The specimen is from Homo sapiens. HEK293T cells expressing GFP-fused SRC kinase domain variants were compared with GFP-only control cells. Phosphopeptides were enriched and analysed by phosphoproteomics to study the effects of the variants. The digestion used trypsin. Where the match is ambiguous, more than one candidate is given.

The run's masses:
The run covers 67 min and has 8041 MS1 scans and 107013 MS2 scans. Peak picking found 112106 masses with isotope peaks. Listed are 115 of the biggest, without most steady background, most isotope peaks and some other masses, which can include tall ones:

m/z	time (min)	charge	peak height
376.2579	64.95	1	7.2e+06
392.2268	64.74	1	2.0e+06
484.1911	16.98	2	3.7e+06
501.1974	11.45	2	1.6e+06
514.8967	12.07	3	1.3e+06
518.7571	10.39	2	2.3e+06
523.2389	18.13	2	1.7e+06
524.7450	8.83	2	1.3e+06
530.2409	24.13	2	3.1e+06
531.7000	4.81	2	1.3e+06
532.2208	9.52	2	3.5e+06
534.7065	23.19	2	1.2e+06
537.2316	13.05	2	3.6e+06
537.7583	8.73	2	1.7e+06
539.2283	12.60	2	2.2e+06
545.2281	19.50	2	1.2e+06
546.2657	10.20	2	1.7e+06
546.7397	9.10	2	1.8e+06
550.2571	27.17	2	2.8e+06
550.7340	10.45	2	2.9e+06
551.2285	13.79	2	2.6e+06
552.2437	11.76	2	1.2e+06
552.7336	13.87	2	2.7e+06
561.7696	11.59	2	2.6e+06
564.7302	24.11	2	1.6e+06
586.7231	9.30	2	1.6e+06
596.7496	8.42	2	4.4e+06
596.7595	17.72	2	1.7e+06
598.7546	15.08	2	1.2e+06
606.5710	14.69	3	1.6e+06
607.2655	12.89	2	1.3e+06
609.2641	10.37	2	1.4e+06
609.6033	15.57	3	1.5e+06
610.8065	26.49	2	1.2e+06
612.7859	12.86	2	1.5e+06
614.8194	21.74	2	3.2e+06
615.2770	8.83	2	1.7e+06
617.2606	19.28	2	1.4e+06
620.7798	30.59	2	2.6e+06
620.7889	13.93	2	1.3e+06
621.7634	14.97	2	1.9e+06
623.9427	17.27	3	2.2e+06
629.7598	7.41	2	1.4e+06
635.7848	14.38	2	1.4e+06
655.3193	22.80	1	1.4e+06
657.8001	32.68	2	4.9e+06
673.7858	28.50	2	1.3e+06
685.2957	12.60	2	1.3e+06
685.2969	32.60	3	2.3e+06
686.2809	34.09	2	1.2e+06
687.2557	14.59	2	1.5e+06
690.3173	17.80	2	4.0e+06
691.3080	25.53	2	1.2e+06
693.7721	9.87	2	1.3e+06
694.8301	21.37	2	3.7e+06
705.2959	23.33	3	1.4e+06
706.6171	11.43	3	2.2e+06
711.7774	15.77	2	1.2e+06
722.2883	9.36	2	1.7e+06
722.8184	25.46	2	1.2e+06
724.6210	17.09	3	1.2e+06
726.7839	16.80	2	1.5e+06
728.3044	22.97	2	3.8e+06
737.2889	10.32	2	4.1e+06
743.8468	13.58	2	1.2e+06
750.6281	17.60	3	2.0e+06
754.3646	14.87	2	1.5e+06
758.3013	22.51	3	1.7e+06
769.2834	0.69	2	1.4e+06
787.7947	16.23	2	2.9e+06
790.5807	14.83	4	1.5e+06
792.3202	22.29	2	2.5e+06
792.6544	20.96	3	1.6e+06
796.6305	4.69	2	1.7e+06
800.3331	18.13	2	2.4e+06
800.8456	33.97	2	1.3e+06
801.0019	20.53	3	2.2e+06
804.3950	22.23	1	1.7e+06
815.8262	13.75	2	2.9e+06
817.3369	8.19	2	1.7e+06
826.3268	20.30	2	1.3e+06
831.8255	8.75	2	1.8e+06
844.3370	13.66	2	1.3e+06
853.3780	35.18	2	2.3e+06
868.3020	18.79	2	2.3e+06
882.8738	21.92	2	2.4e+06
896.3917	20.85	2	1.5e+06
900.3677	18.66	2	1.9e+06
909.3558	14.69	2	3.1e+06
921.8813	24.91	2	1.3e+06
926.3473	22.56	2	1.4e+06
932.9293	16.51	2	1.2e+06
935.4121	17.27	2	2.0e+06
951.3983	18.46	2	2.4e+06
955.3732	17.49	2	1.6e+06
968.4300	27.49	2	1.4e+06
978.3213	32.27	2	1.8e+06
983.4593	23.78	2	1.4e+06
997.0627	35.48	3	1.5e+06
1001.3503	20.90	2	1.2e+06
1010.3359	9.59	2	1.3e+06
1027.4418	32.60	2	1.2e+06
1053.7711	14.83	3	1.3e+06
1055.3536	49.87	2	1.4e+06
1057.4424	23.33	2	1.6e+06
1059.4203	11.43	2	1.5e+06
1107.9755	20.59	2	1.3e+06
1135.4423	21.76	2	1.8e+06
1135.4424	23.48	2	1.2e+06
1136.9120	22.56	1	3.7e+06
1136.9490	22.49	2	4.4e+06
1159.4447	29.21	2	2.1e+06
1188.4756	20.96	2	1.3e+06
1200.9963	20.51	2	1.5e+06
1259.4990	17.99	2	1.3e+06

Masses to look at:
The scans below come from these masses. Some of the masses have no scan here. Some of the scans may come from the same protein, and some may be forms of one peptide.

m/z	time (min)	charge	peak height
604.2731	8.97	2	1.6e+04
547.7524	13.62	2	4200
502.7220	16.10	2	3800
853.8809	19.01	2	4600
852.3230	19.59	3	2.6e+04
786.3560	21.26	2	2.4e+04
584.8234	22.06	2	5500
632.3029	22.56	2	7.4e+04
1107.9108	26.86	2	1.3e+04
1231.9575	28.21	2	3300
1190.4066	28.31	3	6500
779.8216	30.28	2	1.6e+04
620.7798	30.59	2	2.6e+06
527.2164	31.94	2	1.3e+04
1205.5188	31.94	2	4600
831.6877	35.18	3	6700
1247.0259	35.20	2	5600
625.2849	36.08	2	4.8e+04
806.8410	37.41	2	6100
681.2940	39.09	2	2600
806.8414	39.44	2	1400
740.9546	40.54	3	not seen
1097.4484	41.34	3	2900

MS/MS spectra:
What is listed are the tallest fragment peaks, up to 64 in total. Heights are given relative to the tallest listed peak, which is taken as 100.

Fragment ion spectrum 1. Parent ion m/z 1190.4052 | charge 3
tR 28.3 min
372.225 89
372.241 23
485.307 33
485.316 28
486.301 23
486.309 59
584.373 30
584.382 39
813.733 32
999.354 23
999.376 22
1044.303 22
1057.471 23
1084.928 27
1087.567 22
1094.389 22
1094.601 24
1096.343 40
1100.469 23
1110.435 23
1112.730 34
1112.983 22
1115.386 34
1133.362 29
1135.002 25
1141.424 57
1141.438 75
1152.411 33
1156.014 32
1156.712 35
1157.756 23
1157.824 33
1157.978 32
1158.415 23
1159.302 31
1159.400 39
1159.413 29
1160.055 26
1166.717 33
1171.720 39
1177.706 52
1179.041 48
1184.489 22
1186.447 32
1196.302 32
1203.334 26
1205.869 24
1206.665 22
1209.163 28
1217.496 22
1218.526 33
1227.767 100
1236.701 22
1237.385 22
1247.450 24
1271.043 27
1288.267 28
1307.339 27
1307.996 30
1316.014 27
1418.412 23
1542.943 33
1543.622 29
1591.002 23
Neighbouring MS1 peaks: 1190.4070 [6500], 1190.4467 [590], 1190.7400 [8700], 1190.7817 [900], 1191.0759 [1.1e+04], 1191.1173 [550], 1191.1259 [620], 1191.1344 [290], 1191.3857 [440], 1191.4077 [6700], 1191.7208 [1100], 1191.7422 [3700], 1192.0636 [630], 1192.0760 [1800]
First choice: EVEEDS[Phospho]EDEEM[Oxidation]SEDEEDDS[Phospho]S[Phospho]GEEVVIPQK
Est. probability: 35%
Runners-up: EVEEDSEDEEM[Oxidation]S[Phospho]EDEEDDS[Phospho]S[Phospho]GEEVVIPQK (10%); EVEEDS[Phospho]EDEEM[Oxidation]S[Phospho]EDEEDDSS[Phospho]GEEVVIPQK (5%); EVEEDS[Phospho]EDEEM[Oxidation]S[Phospho]EDEEDDS[Phospho]SGEEVVIPQK (5%); something else (45%)
These differ only in where the modification sits.
Peak assignments under the best match: 372.225: y3 +PQK | 485.307: y4 +I | 584.373: y5 +V | 1418.412: b11 | 1141.424: y19-NH3 2+ | 1157.756: prec-H3PO4 3+

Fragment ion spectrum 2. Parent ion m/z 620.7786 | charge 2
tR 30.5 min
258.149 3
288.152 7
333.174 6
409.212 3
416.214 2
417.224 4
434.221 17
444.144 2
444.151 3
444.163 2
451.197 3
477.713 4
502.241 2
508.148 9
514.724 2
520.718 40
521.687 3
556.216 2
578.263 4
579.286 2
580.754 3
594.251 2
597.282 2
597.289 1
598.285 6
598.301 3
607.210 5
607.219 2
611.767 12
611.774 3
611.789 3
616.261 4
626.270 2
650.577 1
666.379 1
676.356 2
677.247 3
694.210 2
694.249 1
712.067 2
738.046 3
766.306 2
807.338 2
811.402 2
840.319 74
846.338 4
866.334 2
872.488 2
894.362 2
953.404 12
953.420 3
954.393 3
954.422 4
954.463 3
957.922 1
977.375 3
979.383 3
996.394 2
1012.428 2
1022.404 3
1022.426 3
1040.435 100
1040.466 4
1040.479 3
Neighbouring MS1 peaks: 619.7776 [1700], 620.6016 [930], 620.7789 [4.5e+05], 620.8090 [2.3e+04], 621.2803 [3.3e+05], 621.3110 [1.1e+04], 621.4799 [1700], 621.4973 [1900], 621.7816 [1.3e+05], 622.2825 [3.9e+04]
First choice: SISLY[Phospho]YTGEK
Est. probability: 65%
Runners-up: SISLYY[Phospho]TGEK (30%)
These differ only in where the modification sits.
Peak assignments under the best match: 333.174: y3 +GEK | 434.221: y4 +T | 597.289: y5 +Y | 840.319: y6 +Y[Phospho] | 953.404: y7 +L | 1040.435: y8 +S | 520.718: y8 2+ | 288.152: b3 +SIS | 807.338: b6 +LY[Phospho]Y | 258.149: y2-H2O | 416.214: y4-H2O | 579.286: y5-H2O | 1022.426: y8-H2O | 626.270: b5-H2O | 611.774: prec-H2O 2+ | 444.151: internal SLY[Phospho] | 508.148: internal Y[Phospho]YT | 607.219: internal SLY[Phospho]Y

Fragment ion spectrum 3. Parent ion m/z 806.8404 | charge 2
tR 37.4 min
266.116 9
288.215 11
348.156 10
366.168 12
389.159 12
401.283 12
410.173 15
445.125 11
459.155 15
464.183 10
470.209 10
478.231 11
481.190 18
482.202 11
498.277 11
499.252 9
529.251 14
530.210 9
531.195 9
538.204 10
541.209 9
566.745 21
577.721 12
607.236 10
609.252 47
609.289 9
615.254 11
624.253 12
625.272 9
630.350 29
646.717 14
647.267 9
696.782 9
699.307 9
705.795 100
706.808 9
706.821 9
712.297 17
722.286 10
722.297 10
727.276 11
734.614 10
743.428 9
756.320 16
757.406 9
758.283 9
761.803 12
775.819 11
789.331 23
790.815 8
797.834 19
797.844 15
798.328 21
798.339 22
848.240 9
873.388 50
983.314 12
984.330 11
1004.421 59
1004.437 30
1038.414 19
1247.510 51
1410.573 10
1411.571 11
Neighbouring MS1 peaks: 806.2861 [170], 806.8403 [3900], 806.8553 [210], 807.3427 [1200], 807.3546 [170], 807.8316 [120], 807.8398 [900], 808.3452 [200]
First choice: TTYDQMY[Phospho]NDLLR
Est. probability: 99%
Peak assignments: 401.283: y3 +LLR | 630.350: y5 +ND | 873.388: y6 +Y[Phospho] | 1004.421: y7 +M | 566.745: y8 2+ +Q | 1247.510: y9 +D | 624.253: y9 2+ | 1410.573: y10 +Y | 705.795: y10 2+ | 756.320: y11 2+ +T | 366.168: b3 +TTY | 481.190: b4 +D | 609.252: b5 +Q | 983.314: b7 +MY[Phospho] | 615.254: y9-H2O 2+ | 696.782: y10-H2O 2+ | 348.156: b3-H2O | 722.286: b6-H2O | 797.834: prec-H2O 2+ | 798.328: prec-NH3 2+ | 798.339: prec-H2O 2+ M+1 | 1411.571: y10 M+1

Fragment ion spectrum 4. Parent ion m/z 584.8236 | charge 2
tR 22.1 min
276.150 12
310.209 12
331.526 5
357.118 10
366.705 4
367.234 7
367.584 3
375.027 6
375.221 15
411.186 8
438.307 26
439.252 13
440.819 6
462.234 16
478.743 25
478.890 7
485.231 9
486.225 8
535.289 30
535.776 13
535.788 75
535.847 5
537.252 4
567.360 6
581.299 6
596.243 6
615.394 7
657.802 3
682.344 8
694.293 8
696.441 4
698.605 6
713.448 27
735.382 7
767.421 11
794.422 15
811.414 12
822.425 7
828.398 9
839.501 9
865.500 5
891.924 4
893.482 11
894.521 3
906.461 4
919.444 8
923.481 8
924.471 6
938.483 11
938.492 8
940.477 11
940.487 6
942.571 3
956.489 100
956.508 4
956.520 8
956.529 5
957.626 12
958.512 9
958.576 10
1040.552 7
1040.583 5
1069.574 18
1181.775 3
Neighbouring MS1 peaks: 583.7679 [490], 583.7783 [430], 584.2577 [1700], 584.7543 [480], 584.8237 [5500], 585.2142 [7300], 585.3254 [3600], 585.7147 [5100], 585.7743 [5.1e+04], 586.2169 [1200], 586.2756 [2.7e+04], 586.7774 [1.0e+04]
First choice: VIY[Phospho]KPIVEK
Est. probability: 99%
Peak assignments: 276.150: y2 +EK | 375.221: y3 +V | 713.448: y6 +KPI | 956.489: y7 +Y[Phospho] | 478.743: y7 2+ | 1069.574: y8 +I | 535.289: y8 2+ | 794.422: b6 | 893.482: b7 +V | 567.360: y5-H2O | 696.441: y6-NH3 | 938.483: y7-H2O | 310.209: internal PIV | 438.307: internal KPIV | 439.252: internal PIVE

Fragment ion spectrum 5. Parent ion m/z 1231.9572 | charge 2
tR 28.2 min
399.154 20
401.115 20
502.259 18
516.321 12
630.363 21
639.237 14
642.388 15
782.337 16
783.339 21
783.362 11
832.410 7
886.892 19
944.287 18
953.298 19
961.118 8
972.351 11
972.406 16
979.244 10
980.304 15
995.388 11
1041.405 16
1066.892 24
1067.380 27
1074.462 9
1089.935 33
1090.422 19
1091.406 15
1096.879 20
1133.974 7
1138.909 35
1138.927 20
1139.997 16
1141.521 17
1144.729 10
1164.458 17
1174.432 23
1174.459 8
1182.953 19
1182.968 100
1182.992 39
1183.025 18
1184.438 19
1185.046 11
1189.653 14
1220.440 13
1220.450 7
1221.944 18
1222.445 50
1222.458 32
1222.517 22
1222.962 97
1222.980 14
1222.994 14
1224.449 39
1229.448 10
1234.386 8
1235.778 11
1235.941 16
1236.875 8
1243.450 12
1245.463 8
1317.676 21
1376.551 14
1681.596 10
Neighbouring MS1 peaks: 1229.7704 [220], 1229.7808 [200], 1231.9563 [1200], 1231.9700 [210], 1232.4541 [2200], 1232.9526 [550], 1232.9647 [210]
First choice: DAPGEDEEEDGVS[Phospho]EAAS[Phospho]LEEPK
Est. probability: 90%
Peak assignments: 502.259: y4 | 782.337: y6 +S[Phospho]L | 1220.450: y10 | 1376.551: y12 +GV | 1138.927: y20 2+ | 1174.432: y21 2+ +A | 972.351: b9 | 1243.450: b12 +DGV | 1681.596: b16 | 1041.405: y19-H3PO4 2+ | 1089.935: y20-H3PO4 2+ | 1182.968: prec-H3PO4 2+ | 1222.962: prec-H2O 2+ | 399.154: internal PGED

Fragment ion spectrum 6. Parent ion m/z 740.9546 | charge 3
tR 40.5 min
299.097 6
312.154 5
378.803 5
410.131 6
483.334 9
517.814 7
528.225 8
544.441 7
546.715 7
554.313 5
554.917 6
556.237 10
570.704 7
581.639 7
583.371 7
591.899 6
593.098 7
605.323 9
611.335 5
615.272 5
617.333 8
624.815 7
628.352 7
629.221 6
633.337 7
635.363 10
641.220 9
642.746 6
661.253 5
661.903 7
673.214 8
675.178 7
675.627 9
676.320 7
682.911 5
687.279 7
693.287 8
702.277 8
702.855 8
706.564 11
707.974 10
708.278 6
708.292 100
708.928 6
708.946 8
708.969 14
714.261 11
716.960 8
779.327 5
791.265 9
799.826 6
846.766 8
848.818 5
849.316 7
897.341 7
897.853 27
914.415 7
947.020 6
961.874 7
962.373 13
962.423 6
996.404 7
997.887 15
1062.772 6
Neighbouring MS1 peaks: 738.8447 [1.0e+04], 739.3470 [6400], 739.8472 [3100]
First choice: SKHEEEEWT[Phospho]DDDLVES[Phospho]L
Est. probability: 55%
Runners-up: S[Phospho]KHEEEEWTDDDLVES[Phospho]L (35%)
These differ only in where the modification sits.
Peak assignments under the best match: 299.097: y2 +S[Phospho]L | 528.225: b8 2+ | 791.265: b12 2+ | 897.341: b14 2+ +LV | 410.131: y3-H2O | 708.278: prec-H3PO4 3+

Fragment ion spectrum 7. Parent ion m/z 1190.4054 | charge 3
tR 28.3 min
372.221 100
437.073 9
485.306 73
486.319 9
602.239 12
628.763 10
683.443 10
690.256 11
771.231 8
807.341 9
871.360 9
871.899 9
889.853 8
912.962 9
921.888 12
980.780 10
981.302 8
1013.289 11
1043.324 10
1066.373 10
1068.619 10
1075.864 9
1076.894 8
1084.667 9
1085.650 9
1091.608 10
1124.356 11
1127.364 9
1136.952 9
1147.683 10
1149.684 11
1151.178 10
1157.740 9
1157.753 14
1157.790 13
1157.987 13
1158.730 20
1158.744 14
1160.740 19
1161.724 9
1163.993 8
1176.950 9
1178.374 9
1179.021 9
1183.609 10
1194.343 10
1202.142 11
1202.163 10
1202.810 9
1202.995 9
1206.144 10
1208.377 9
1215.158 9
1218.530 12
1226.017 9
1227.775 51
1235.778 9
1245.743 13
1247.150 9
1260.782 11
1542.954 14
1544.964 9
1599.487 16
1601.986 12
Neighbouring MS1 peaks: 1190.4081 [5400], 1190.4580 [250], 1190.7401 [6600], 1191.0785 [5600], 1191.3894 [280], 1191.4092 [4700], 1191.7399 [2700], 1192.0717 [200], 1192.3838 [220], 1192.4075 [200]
First choice: EVEEDS[Phospho]EDEEM[Oxidation]SEDEEDDS[Phospho]S[Phospho]GEEVVIPQK
Est. probability: 35%
Runners-up: EVEEDS[Phospho]EDEEM[Oxidation]S[Phospho]EDEEDDS[Phospho]SGEEVVIPQK (10%); EVEEDS[Phospho]EDEEM[Oxidation]S[Phospho]EDEEDDSS[Phospho]GEEVVIPQK (10%); EVEEDSEDEEM[Oxidation]S[Phospho]EDEEDDS[Phospho]S[Phospho]GEEVVIPQK (5%); something else (40%)
These differ only in where the modification sits.
Peak assignments under the best match: 372.221: y3 +PQK | 485.306: y4 +I | 683.443: y6 +VV | 602.239: b5 | 1013.289: b8 +S[Phospho]ED | 1157.740: prec-H3PO4 3+

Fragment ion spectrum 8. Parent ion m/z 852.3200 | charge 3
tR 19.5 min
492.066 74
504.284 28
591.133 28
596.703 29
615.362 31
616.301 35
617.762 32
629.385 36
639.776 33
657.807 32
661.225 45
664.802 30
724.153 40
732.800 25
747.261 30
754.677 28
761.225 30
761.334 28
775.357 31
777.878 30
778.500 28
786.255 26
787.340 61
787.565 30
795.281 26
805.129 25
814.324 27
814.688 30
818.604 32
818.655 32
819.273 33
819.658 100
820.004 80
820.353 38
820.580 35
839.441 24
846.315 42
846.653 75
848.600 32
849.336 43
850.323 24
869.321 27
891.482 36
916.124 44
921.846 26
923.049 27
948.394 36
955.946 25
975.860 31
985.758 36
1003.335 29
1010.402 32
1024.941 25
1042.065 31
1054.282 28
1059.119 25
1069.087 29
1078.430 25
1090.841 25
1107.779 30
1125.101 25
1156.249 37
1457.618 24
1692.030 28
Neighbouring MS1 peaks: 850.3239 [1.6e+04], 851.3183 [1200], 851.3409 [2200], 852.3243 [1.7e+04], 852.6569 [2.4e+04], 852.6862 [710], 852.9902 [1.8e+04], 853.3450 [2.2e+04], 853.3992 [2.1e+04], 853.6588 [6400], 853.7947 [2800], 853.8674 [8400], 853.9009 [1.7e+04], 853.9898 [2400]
First choice: unknown

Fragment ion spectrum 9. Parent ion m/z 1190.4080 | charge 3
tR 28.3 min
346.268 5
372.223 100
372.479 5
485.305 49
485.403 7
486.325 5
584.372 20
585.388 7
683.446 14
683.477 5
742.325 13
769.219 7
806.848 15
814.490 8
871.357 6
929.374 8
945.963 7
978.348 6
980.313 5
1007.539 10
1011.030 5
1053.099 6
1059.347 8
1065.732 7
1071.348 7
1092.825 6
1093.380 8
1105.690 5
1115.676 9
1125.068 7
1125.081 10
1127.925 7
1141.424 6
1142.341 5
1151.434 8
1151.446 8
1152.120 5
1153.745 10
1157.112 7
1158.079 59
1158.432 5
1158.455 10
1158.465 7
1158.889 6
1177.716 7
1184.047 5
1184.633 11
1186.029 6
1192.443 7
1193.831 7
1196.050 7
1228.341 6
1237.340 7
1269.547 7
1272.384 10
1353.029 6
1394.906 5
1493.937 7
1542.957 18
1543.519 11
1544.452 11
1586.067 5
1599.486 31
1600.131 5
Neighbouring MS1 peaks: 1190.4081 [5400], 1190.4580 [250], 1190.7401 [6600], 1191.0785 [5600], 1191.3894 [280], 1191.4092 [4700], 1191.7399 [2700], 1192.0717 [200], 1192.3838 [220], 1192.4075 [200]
First choice: EVEEDS[Phospho]EDEEM[Oxidation]SEDEEDDS[Phospho]S[Phospho]GEEVVIPQK
Est. probability: 35%
Runners-up: EVEEDS[Phospho]EDEEM[Oxidation]S[Phospho]EDEEDDS[Phospho]SGEEVVIPQK (10%); EVEEDS[Phospho]EDEEM[Oxidation]S[Phospho]EDEEDDSS[Phospho]GEEVVIPQK (10%); something else (45%)
These differ only in where the modification sits.
Peak assignments under the best match: 372.223: y3 +PQK | 485.305: y4 +I | 584.372: y5 +V | 683.446: y6 +V | 1071.348: y26 3+ | 769.219: b6 | 1142.341: b9 +EDE | 1141.424: y19-NH3 2+

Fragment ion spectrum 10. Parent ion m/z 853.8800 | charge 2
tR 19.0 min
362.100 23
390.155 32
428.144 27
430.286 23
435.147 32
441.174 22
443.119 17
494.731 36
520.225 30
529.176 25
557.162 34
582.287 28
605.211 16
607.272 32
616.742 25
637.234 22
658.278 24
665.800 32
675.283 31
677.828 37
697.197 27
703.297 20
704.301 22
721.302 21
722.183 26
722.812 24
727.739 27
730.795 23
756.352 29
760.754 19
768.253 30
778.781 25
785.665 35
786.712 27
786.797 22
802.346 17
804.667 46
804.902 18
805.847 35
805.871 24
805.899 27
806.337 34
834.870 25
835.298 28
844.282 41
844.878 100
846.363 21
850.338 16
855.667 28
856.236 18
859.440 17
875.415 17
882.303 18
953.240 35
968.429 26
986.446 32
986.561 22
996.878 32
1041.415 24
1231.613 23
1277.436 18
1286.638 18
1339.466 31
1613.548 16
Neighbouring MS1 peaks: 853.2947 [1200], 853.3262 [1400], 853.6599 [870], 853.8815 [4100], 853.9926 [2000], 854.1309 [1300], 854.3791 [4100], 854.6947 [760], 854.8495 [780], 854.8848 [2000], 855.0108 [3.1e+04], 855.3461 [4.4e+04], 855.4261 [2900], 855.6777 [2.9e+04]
First choice: VYDQTNPYT[Phospho]DVRR
Est. probability: 75%
Runners-up: VYDQTNPY[Phospho]TDVRR (15%)
These differ only in where the modification sits.
Peak assignments under the best match: 430.286: y3 +VRR | 986.446: y7 | 722.812: y11 2+ | 607.272: b5 | 721.302: b6 +N | 968.429: y7-H2O | 1231.613: y10-H3PO4 | 703.297: b6-H2O | 704.301: b6-NH3 | 804.902: prec-H3PO4 2+ | 844.878: prec-H2O 2+

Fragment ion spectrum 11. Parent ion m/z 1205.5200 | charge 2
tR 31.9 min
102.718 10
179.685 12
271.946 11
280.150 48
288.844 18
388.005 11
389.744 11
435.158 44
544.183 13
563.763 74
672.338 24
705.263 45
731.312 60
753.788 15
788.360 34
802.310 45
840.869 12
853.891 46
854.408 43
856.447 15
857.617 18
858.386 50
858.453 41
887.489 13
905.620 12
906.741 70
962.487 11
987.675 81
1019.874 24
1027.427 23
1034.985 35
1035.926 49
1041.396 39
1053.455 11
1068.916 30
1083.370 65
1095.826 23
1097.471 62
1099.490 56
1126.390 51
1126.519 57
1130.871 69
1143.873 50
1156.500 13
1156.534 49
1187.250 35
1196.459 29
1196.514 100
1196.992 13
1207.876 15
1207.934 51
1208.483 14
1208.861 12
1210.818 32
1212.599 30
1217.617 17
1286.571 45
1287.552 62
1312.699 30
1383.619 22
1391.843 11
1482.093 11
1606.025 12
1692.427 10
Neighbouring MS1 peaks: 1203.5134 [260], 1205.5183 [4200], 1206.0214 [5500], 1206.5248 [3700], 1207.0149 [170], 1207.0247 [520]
First choice: VY[Phospho]FQSPPGAAGEGPGGADDEGPVR
Est. probability: 80%
Runners-up: VYFQS[Phospho]PPGAAGEGPGGADDEGPVR (10%)
These differ only in where the modification sits.
Peak assignments under the best match: 672.338: y6 | 858.386: y8 +AD | 1126.519: y12 | 563.763: y12 2+ | 1383.619: y15 +AGE | 705.263: b5 | 802.310: b6 +P | 1027.427: b9 +PGA | 1156.534: prec-H3PO4 2+ | 1196.514: prec-H2O 2+ | 1196.992: prec-NH3 2+

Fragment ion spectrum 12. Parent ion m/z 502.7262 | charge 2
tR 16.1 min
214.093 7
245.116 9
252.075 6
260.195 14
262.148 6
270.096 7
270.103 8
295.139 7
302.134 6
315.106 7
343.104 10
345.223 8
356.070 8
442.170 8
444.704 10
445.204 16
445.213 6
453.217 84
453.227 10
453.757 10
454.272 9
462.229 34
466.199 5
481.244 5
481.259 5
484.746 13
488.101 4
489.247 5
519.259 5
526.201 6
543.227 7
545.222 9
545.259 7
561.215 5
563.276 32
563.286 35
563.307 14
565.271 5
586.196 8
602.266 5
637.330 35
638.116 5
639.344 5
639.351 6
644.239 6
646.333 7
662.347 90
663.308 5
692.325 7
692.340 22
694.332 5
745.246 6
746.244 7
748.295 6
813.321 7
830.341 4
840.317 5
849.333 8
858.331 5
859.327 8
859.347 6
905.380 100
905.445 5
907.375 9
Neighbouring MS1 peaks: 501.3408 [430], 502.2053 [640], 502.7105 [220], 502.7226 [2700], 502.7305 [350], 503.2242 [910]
First choice: VY[Phospho]VTAESR
Est. probability: 99%
Peak assignments: 262.148: y2 +SR | 462.229: y4 +AE | 563.276: y5 +T | 662.347: y6 +V | 905.380: y7 +Y[Phospho] | 343.104: b2 +VY[Phospho] | 442.170: b3 +V | 543.227: b4 +T | 830.341: b7 +AES | 445.204: y4-NH3 | 545.259: y5-H2O | 315.106: a2 | 302.134: internal TAE

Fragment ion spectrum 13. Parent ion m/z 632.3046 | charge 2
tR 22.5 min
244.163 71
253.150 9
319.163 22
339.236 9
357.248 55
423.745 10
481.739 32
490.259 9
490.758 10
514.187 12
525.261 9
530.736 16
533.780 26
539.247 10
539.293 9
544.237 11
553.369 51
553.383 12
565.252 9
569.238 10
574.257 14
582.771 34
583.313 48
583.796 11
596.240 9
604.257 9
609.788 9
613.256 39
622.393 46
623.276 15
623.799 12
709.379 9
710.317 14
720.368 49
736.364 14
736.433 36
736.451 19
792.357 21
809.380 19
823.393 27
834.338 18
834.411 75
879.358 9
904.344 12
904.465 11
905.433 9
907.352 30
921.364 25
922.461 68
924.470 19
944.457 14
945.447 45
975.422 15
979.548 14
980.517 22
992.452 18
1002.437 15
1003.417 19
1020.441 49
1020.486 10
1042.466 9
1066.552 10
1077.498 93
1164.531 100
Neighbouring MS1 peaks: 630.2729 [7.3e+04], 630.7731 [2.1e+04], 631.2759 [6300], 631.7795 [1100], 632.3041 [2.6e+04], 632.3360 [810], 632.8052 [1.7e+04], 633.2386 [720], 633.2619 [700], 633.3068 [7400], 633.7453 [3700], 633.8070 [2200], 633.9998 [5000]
First choice: VSDQNS[Phospho]PVLPK
Est. probability: 99%
Peak assignments: 244.163: y2 +PK | 357.248: y3 +L | 553.369: y5 +PV | 720.368: y6 +S[Phospho] | 834.411: y7 +N | 481.739: y8 2+ +Q | 1077.498: y9 +D | 539.247: y9 2+ | 1164.531: y10 +S | 582.771: y10 2+ | 544.237: b5 | 907.352: b8 +S[Phospho]PV | 1020.441: b9 +L | 339.236: y3-H2O | 622.393: y6-H3PO4 | 736.433: y7-H3PO4 | 944.457: y8-H2O | 945.447: y8-NH3 | 490.259: y9-H3PO4 2+ | 530.736: y9-NH3 2+ | 1066.552: y10-H3PO4 | 533.780: y10-H3PO4 2+ | 574.257: y10-NH3 2+ | 613.256: b6-H3PO4 | 710.317: b7-H3PO4 | 809.380: b8-H3PO4 | 922.461: b9-H3PO4 | 1002.437: b9-H2O | 1003.417: b9-NH3 | 879.358: a8 | 583.313: prec-H3PO4 2+ | 490.758: y9-H3PO4 2+ M+1

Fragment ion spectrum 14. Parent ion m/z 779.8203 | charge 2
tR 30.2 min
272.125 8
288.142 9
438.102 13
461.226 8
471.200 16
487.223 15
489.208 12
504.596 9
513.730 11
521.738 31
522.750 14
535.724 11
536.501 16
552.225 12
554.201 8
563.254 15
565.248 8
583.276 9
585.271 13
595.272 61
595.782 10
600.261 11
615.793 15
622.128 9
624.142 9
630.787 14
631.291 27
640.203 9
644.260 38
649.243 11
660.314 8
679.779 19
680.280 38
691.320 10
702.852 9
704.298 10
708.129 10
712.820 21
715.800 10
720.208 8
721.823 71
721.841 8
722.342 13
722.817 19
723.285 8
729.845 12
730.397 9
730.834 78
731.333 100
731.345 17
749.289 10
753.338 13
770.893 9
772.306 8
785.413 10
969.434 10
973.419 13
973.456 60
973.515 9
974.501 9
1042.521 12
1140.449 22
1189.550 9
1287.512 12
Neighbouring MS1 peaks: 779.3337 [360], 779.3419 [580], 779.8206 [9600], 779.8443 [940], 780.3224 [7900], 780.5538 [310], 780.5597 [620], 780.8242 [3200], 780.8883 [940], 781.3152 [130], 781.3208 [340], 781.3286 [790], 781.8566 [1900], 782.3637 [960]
First choice: EAAFS[Phospho]PGQQDWSR
Est. probability: 99%
Peak assignments: 563.254: y4 | 691.320: y5 +Q | 973.456: y8 +PGQ | 487.223: y8 2+ | 1140.449: y9 +S[Phospho] | 1287.512: y10 +F | 644.260: y10 2+ | 679.779: y11 2+ +A | 272.125: b3 +EAA | 521.738: y9-H3PO4 2+ | 1189.550: y10-H3PO4 | 595.272: y10-H3PO4 2+ | 630.787: y11-H3PO4 2+ | 585.271: b6-H3PO4 | 730.834: prec-H3PO4 2+ | 731.333: prec-H3PO4 2+ M+1

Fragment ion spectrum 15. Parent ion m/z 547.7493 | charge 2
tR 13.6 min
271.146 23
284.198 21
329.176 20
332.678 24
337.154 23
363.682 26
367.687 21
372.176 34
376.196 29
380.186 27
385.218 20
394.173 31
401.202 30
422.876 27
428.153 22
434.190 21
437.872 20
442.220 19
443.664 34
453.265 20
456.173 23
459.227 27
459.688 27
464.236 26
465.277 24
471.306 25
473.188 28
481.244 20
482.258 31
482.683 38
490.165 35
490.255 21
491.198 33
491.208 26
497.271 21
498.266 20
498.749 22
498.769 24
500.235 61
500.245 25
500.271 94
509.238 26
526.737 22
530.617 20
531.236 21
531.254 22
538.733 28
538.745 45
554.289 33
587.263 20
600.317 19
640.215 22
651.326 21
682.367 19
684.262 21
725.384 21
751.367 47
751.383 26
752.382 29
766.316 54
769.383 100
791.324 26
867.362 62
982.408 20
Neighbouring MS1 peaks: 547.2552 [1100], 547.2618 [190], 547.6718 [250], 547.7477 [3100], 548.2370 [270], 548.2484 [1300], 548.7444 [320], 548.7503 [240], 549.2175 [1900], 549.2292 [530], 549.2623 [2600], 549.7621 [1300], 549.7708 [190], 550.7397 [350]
First choice: LNTS[Phospho]VDTHK
Est. probability: 90%
Peak assignments: 385.218: y3 +THK | 500.245: y4 +D | 766.316: y6 +S[Phospho]V | 867.362: y7 +T | 434.190: y7 2+ | 491.208: y8 2+ +N | 329.176: b3 +LNT | 769.383: y7-H3PO4 | 442.220: y8-H3PO4 2+ | 482.683: y8-NH3 2+ | 497.271: b5-H3PO4 | 498.749: prec-H3PO4 2+ | 538.745: prec-H2O 2+

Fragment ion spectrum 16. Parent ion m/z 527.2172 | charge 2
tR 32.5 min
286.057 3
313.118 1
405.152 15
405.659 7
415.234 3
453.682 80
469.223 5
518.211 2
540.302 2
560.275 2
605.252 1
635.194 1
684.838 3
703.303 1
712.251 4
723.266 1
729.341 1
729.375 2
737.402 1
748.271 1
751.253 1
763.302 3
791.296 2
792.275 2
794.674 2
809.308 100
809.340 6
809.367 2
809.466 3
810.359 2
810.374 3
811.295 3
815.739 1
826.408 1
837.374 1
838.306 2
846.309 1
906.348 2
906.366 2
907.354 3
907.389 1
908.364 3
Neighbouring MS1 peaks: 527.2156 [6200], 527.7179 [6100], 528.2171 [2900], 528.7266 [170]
First choice: FPPY[Phospho]YMR
Est. probability: 95%
Peak assignments: 469.223: y3 +YMR | 712.251: y4 +Y[Phospho] | 809.308: y5 +P | 405.152: y5 2+ | 906.366: y6 +P | 453.682: y6 2+ | 748.271: b5 | 792.275: y5-NH3 | 518.211: prec-H2O 2+ | 635.194: internal PY[Phospho]YM

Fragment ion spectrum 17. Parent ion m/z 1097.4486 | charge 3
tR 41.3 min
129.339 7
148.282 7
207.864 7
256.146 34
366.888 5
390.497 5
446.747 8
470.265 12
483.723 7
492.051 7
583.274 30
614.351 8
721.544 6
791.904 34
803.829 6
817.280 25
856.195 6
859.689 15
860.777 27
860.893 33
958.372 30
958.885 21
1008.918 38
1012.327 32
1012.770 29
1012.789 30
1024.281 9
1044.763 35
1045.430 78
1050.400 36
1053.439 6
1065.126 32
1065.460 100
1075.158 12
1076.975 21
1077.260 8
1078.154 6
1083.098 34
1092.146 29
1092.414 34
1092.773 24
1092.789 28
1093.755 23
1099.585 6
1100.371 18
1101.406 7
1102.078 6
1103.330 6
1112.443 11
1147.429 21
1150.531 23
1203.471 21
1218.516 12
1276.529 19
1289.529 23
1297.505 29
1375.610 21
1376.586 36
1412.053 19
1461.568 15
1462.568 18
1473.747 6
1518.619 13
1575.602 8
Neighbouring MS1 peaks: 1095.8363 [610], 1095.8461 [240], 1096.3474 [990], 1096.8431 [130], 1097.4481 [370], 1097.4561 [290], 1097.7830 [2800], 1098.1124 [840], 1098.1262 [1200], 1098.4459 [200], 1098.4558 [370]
First choice: ASPITNDGEDEFVPSDGLDKDEY[Phospho]TFS[Phospho]PGK
Est. probability: 40%
Runners-up: ASPITNDGEDEFVPSDGLDKDEYT[Phospho]FS[Phospho]PGK (10%); ASPITNDGEDEFVPS[Phospho]DGLDKDEYTFS[Phospho]PGK (5%); something else (45%)
These differ only in where the modification sits.
Peak assignments under the best match: 958.372: y16 2+ | 1203.471: y20 2+ | 1461.568: y25 2+ | 1044.763: y27 3+ +PI | 470.265: b5 | 1276.529: b12 | 1375.610: b13 +V | 1112.443: b11-NH3

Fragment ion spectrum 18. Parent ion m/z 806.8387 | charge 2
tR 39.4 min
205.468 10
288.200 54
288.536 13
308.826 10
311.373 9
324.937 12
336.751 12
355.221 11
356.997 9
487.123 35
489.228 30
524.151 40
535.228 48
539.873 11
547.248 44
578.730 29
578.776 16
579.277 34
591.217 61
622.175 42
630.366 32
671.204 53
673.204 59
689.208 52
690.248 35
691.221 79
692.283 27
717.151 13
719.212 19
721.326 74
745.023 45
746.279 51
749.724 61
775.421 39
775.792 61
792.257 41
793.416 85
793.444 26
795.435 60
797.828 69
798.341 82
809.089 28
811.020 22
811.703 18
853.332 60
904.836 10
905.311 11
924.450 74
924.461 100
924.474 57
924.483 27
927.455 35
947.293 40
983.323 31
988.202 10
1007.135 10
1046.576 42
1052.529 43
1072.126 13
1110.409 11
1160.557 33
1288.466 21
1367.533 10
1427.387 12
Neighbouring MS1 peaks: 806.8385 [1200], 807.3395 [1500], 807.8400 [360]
First choice: TT[Phospho]YDQMYNDLLR
Est. probability: 45%
Runners-up: TTY[Phospho]DQMYNDLLR (25%); T[Phospho]TYDQMYNDLLR (20%)
These differ only in where the modification sits.
Peak assignments under the best match: 288.200: y2 +LR | 630.366: y5 +NDL | 793.416: y6 +Y | 924.461: y7 +M | 1052.529: y8 +Q | 689.208: b5 | 983.323: b7 +MY | 775.421: y6-H2O | 671.204: b5-H2O | 797.828: prec-H2O 2+ | 798.341: prec-NH3 2+

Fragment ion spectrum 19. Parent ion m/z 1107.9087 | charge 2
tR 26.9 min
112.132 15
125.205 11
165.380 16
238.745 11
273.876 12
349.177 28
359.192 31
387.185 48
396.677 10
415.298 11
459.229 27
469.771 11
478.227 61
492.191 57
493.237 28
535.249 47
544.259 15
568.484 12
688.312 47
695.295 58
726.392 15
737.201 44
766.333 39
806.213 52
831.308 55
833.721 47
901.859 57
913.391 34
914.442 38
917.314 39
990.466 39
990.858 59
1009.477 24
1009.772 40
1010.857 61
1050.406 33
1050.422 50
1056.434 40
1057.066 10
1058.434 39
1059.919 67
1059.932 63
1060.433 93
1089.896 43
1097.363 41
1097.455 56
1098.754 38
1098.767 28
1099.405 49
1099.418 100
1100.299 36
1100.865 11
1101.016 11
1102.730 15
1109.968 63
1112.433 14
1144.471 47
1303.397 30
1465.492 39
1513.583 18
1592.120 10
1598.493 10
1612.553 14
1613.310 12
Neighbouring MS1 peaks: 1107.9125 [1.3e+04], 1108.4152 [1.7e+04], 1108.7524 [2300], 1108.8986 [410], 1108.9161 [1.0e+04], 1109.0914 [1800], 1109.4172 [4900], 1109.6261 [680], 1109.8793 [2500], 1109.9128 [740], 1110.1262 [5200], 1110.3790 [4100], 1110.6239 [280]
First choice: ESVAS[Phospho]MGADSGDDFASDGSSSR
Est. probability: 50%
Runners-up: ESVASMGADS[Phospho]GDDFASDGSSSR (35%); ES[Phospho]VASMGADSGDDFASDGSSSR (5%)
These differ only in where the modification sits.
Peak assignments under the best match: 349.177: y3 +SSR | 493.237: y5 +GS | 695.295: y7 +SD | 766.333: y8 +A | 913.391: y9 +F | 831.308: y17 2+ | 387.185: b4 | 1513.583: y16-NH3 | 990.858: y20-H2O 2+ | 359.192: a4 | 1099.405: prec-NH3 2+

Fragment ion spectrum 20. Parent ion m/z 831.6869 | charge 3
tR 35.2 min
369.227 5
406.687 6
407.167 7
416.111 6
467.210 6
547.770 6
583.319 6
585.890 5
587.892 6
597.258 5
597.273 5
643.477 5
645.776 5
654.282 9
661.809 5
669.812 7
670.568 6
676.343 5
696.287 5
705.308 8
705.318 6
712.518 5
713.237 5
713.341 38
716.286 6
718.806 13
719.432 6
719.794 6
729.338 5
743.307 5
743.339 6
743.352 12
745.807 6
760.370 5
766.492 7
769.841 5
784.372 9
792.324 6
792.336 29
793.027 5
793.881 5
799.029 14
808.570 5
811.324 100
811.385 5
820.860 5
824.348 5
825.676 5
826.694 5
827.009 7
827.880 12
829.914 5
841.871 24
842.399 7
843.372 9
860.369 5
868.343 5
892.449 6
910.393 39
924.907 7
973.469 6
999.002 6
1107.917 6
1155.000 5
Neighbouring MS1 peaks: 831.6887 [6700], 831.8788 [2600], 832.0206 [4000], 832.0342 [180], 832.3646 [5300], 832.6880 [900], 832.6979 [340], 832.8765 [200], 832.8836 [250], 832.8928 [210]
First choice: VKAS[Phospho]PITNDGEDEFVPS[Phospho]DGLDK
Est. probability: 90%
Peak assignments: 811.324: y7 | 910.393: y8 +V | 676.343: b6 | 654.282: b12 2+ | 718.806: b13 2+ +E | 792.336: b14 2+ +F | 841.871: b15 2+ +V | 713.341: y7-H3PO4 | 860.369: y16-H3PO4 2+ | 760.370: b7-NH3 | 669.812: b13-H3PO4 2+ | 743.352: b14-H3PO4 2+ | 924.907: b17-H3PO4 2+ | 799.029: prec-H3PO4 3+

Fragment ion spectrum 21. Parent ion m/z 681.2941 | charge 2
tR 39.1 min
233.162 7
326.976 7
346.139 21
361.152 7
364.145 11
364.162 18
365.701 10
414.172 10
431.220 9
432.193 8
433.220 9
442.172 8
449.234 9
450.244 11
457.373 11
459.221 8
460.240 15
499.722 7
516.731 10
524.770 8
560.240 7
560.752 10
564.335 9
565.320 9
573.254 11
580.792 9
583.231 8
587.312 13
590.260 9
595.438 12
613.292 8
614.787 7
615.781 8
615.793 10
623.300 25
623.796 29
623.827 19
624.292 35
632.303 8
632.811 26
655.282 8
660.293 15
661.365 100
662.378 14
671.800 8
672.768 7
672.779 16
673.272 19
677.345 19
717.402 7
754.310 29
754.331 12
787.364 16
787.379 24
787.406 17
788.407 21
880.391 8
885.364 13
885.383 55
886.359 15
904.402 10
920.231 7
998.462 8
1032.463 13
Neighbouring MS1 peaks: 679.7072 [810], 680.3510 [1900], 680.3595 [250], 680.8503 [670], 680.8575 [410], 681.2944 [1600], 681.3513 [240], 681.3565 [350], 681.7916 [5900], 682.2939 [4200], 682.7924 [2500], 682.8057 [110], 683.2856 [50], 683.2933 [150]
First choice: ESFLMS[Phospho]PESVR
Est. probability: 99%
Peak assignments: 587.312: y5 | 754.310: y6 +S[Phospho] | 499.722: y8 2+ +LM | 573.254: y9 2+ +F | 364.145: b3 +ESF | 787.379: y7-H3PO4 | 346.139: b3-H2O | 459.221: b4-H2O | 590.260: b5-H2O | 632.303: prec-H3PO4 2+ | 672.779: prec-NH3 2+

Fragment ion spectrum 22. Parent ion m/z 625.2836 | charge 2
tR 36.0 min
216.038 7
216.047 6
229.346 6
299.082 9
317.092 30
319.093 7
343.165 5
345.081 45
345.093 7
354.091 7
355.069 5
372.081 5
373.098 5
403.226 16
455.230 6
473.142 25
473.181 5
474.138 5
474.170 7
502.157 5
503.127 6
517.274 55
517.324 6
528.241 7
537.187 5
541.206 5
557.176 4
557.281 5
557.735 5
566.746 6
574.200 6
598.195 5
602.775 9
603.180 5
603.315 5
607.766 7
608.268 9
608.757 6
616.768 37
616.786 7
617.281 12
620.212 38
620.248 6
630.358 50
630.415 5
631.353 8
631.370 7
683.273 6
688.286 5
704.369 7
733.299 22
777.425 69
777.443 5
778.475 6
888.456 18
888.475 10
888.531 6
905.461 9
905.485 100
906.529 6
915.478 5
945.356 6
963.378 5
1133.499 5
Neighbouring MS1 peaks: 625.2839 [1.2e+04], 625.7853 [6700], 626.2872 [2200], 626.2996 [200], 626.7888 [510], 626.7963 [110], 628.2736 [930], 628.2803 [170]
First choice: TY[Phospho]QFLNDIR
Est. probability: 99%
Peak assignments: 403.226: y3 +DIR | 517.274: y4 +N | 630.358: y5 +L | 777.425: y6 +F | 905.485: y7 +Q | 345.081: b2 +TY[Phospho] | 473.142: b3 +Q | 620.212: b4 +F | 733.299: b5 +L | 888.456: y7-NH3 | 603.180: b4-NH3 | 317.092: a2 | 616.768: prec-NH3 2+

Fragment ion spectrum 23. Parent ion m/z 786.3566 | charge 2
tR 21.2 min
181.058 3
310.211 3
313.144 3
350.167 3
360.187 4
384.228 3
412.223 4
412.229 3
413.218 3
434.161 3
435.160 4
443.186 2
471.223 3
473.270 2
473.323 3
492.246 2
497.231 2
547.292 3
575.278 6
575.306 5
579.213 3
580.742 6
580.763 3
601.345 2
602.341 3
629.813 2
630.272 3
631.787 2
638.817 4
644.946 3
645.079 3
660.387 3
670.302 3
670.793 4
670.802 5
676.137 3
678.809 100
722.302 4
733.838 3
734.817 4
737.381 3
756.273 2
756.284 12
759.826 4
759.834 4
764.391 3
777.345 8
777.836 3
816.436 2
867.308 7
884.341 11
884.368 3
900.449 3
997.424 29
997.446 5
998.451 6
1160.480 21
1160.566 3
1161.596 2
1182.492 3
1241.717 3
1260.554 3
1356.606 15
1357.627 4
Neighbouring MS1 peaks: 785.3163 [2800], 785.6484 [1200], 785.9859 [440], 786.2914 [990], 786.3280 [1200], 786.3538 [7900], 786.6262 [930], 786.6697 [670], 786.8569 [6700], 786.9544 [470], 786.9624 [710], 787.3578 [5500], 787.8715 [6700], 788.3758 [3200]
First choice: SQPVYIQY[Phospho]SNHR
Est. probability: 99%
Peak assignments: 756.284: y5 | 884.341: y6 +Q | 997.424: y7 +I | 1160.480: y8 +Y | 580.742: y8 2+ | 630.272: y9 2+ +V | 1356.606: y10 +P | 678.809: y10 2+ | 412.223: b4 | 575.278: b5 +Y | 816.436: b7 +IQ | 1260.554: b10 +Y[Phospho]SN | 867.308: y6-NH3 | 434.161: y6-NH3 2+ | 670.302: y10-NH3 2+ | 733.838: y11-H2O 2+ | 777.345: prec-H2O 2+ | 777.836: prec-NH3 2+

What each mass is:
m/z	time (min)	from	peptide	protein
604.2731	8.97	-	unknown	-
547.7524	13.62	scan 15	LNTS[Phospho]VDTHK	JMJD1C
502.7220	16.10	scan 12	VY[Phospho]VTAESR	ABL2
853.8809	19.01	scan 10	VYDQTNPYT[Phospho]DVRR (site uncertain)	USP24
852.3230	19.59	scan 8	unknown	-
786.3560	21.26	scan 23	SQPVYIQY[Phospho]SNHR	PTBP3
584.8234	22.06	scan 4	VIY[Phospho]KPIVEK	ESCO2
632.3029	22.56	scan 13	VSDQNS[Phospho]PVLPK	USP24
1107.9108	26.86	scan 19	ESVAS[Phospho]MGADSGDDFASDGSSSR (site uncertain)	GOLGA1
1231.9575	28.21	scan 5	DAPGEDEEEDGVS[Phospho]EAAS[Phospho]LEEPK	BRD8
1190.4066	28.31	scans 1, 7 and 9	EVEEDS[Phospho]EDEEM[Oxidation]SEDEEDDS[Phospho]S[Phospho]GEEVVIPQK (only a guess)	NCL, if the peptide is right
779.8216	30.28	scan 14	EAAFS[Phospho]PGQQDWSR	TNKS1BP1
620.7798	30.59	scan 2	SISLY[Phospho]YTGEK (site uncertain)	NCL
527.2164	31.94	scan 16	FPPY[Phospho]YMR	YBX1
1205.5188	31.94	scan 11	VY[Phospho]FQSPPGAAGEGPGGADDEGPVR (site uncertain)	PPP1R14B
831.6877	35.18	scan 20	VKAS[Phospho]PITNDGEDEFVPS[Phospho]DGLDK	TOP2B
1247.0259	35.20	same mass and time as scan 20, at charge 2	VKAS[Phospho]PITNDGEDEFVPS[Phospho]DGLDK	TOP2B
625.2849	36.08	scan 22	TY[Phospho]QFLNDIR	RRP36
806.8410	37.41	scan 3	TTYDQMY[Phospho]NDLLR	SSU72
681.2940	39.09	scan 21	ESFLMS[Phospho]PESVR	PCNT
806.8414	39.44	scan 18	TT[Phospho]YDQMYNDLLR (site uncertain)	SSU72
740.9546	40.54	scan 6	SKHEEEEWT[Phospho]DDDLVES[Phospho]L (site uncertain)	CCNH
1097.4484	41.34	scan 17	ASPITNDGEDEFVPSDGLDKDEY[Phospho]TFS[Phospho]PGK (only a guess)	TOP2B, if the peptide is right

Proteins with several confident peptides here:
- Scans 10 and 13: 2 peptides of Ubiquitin carboxyl-terminal hydrolase 24 (USP24, Q9UPU5). These scans cover residues 2017-2029 and 2042-2052 of its 2620 residues.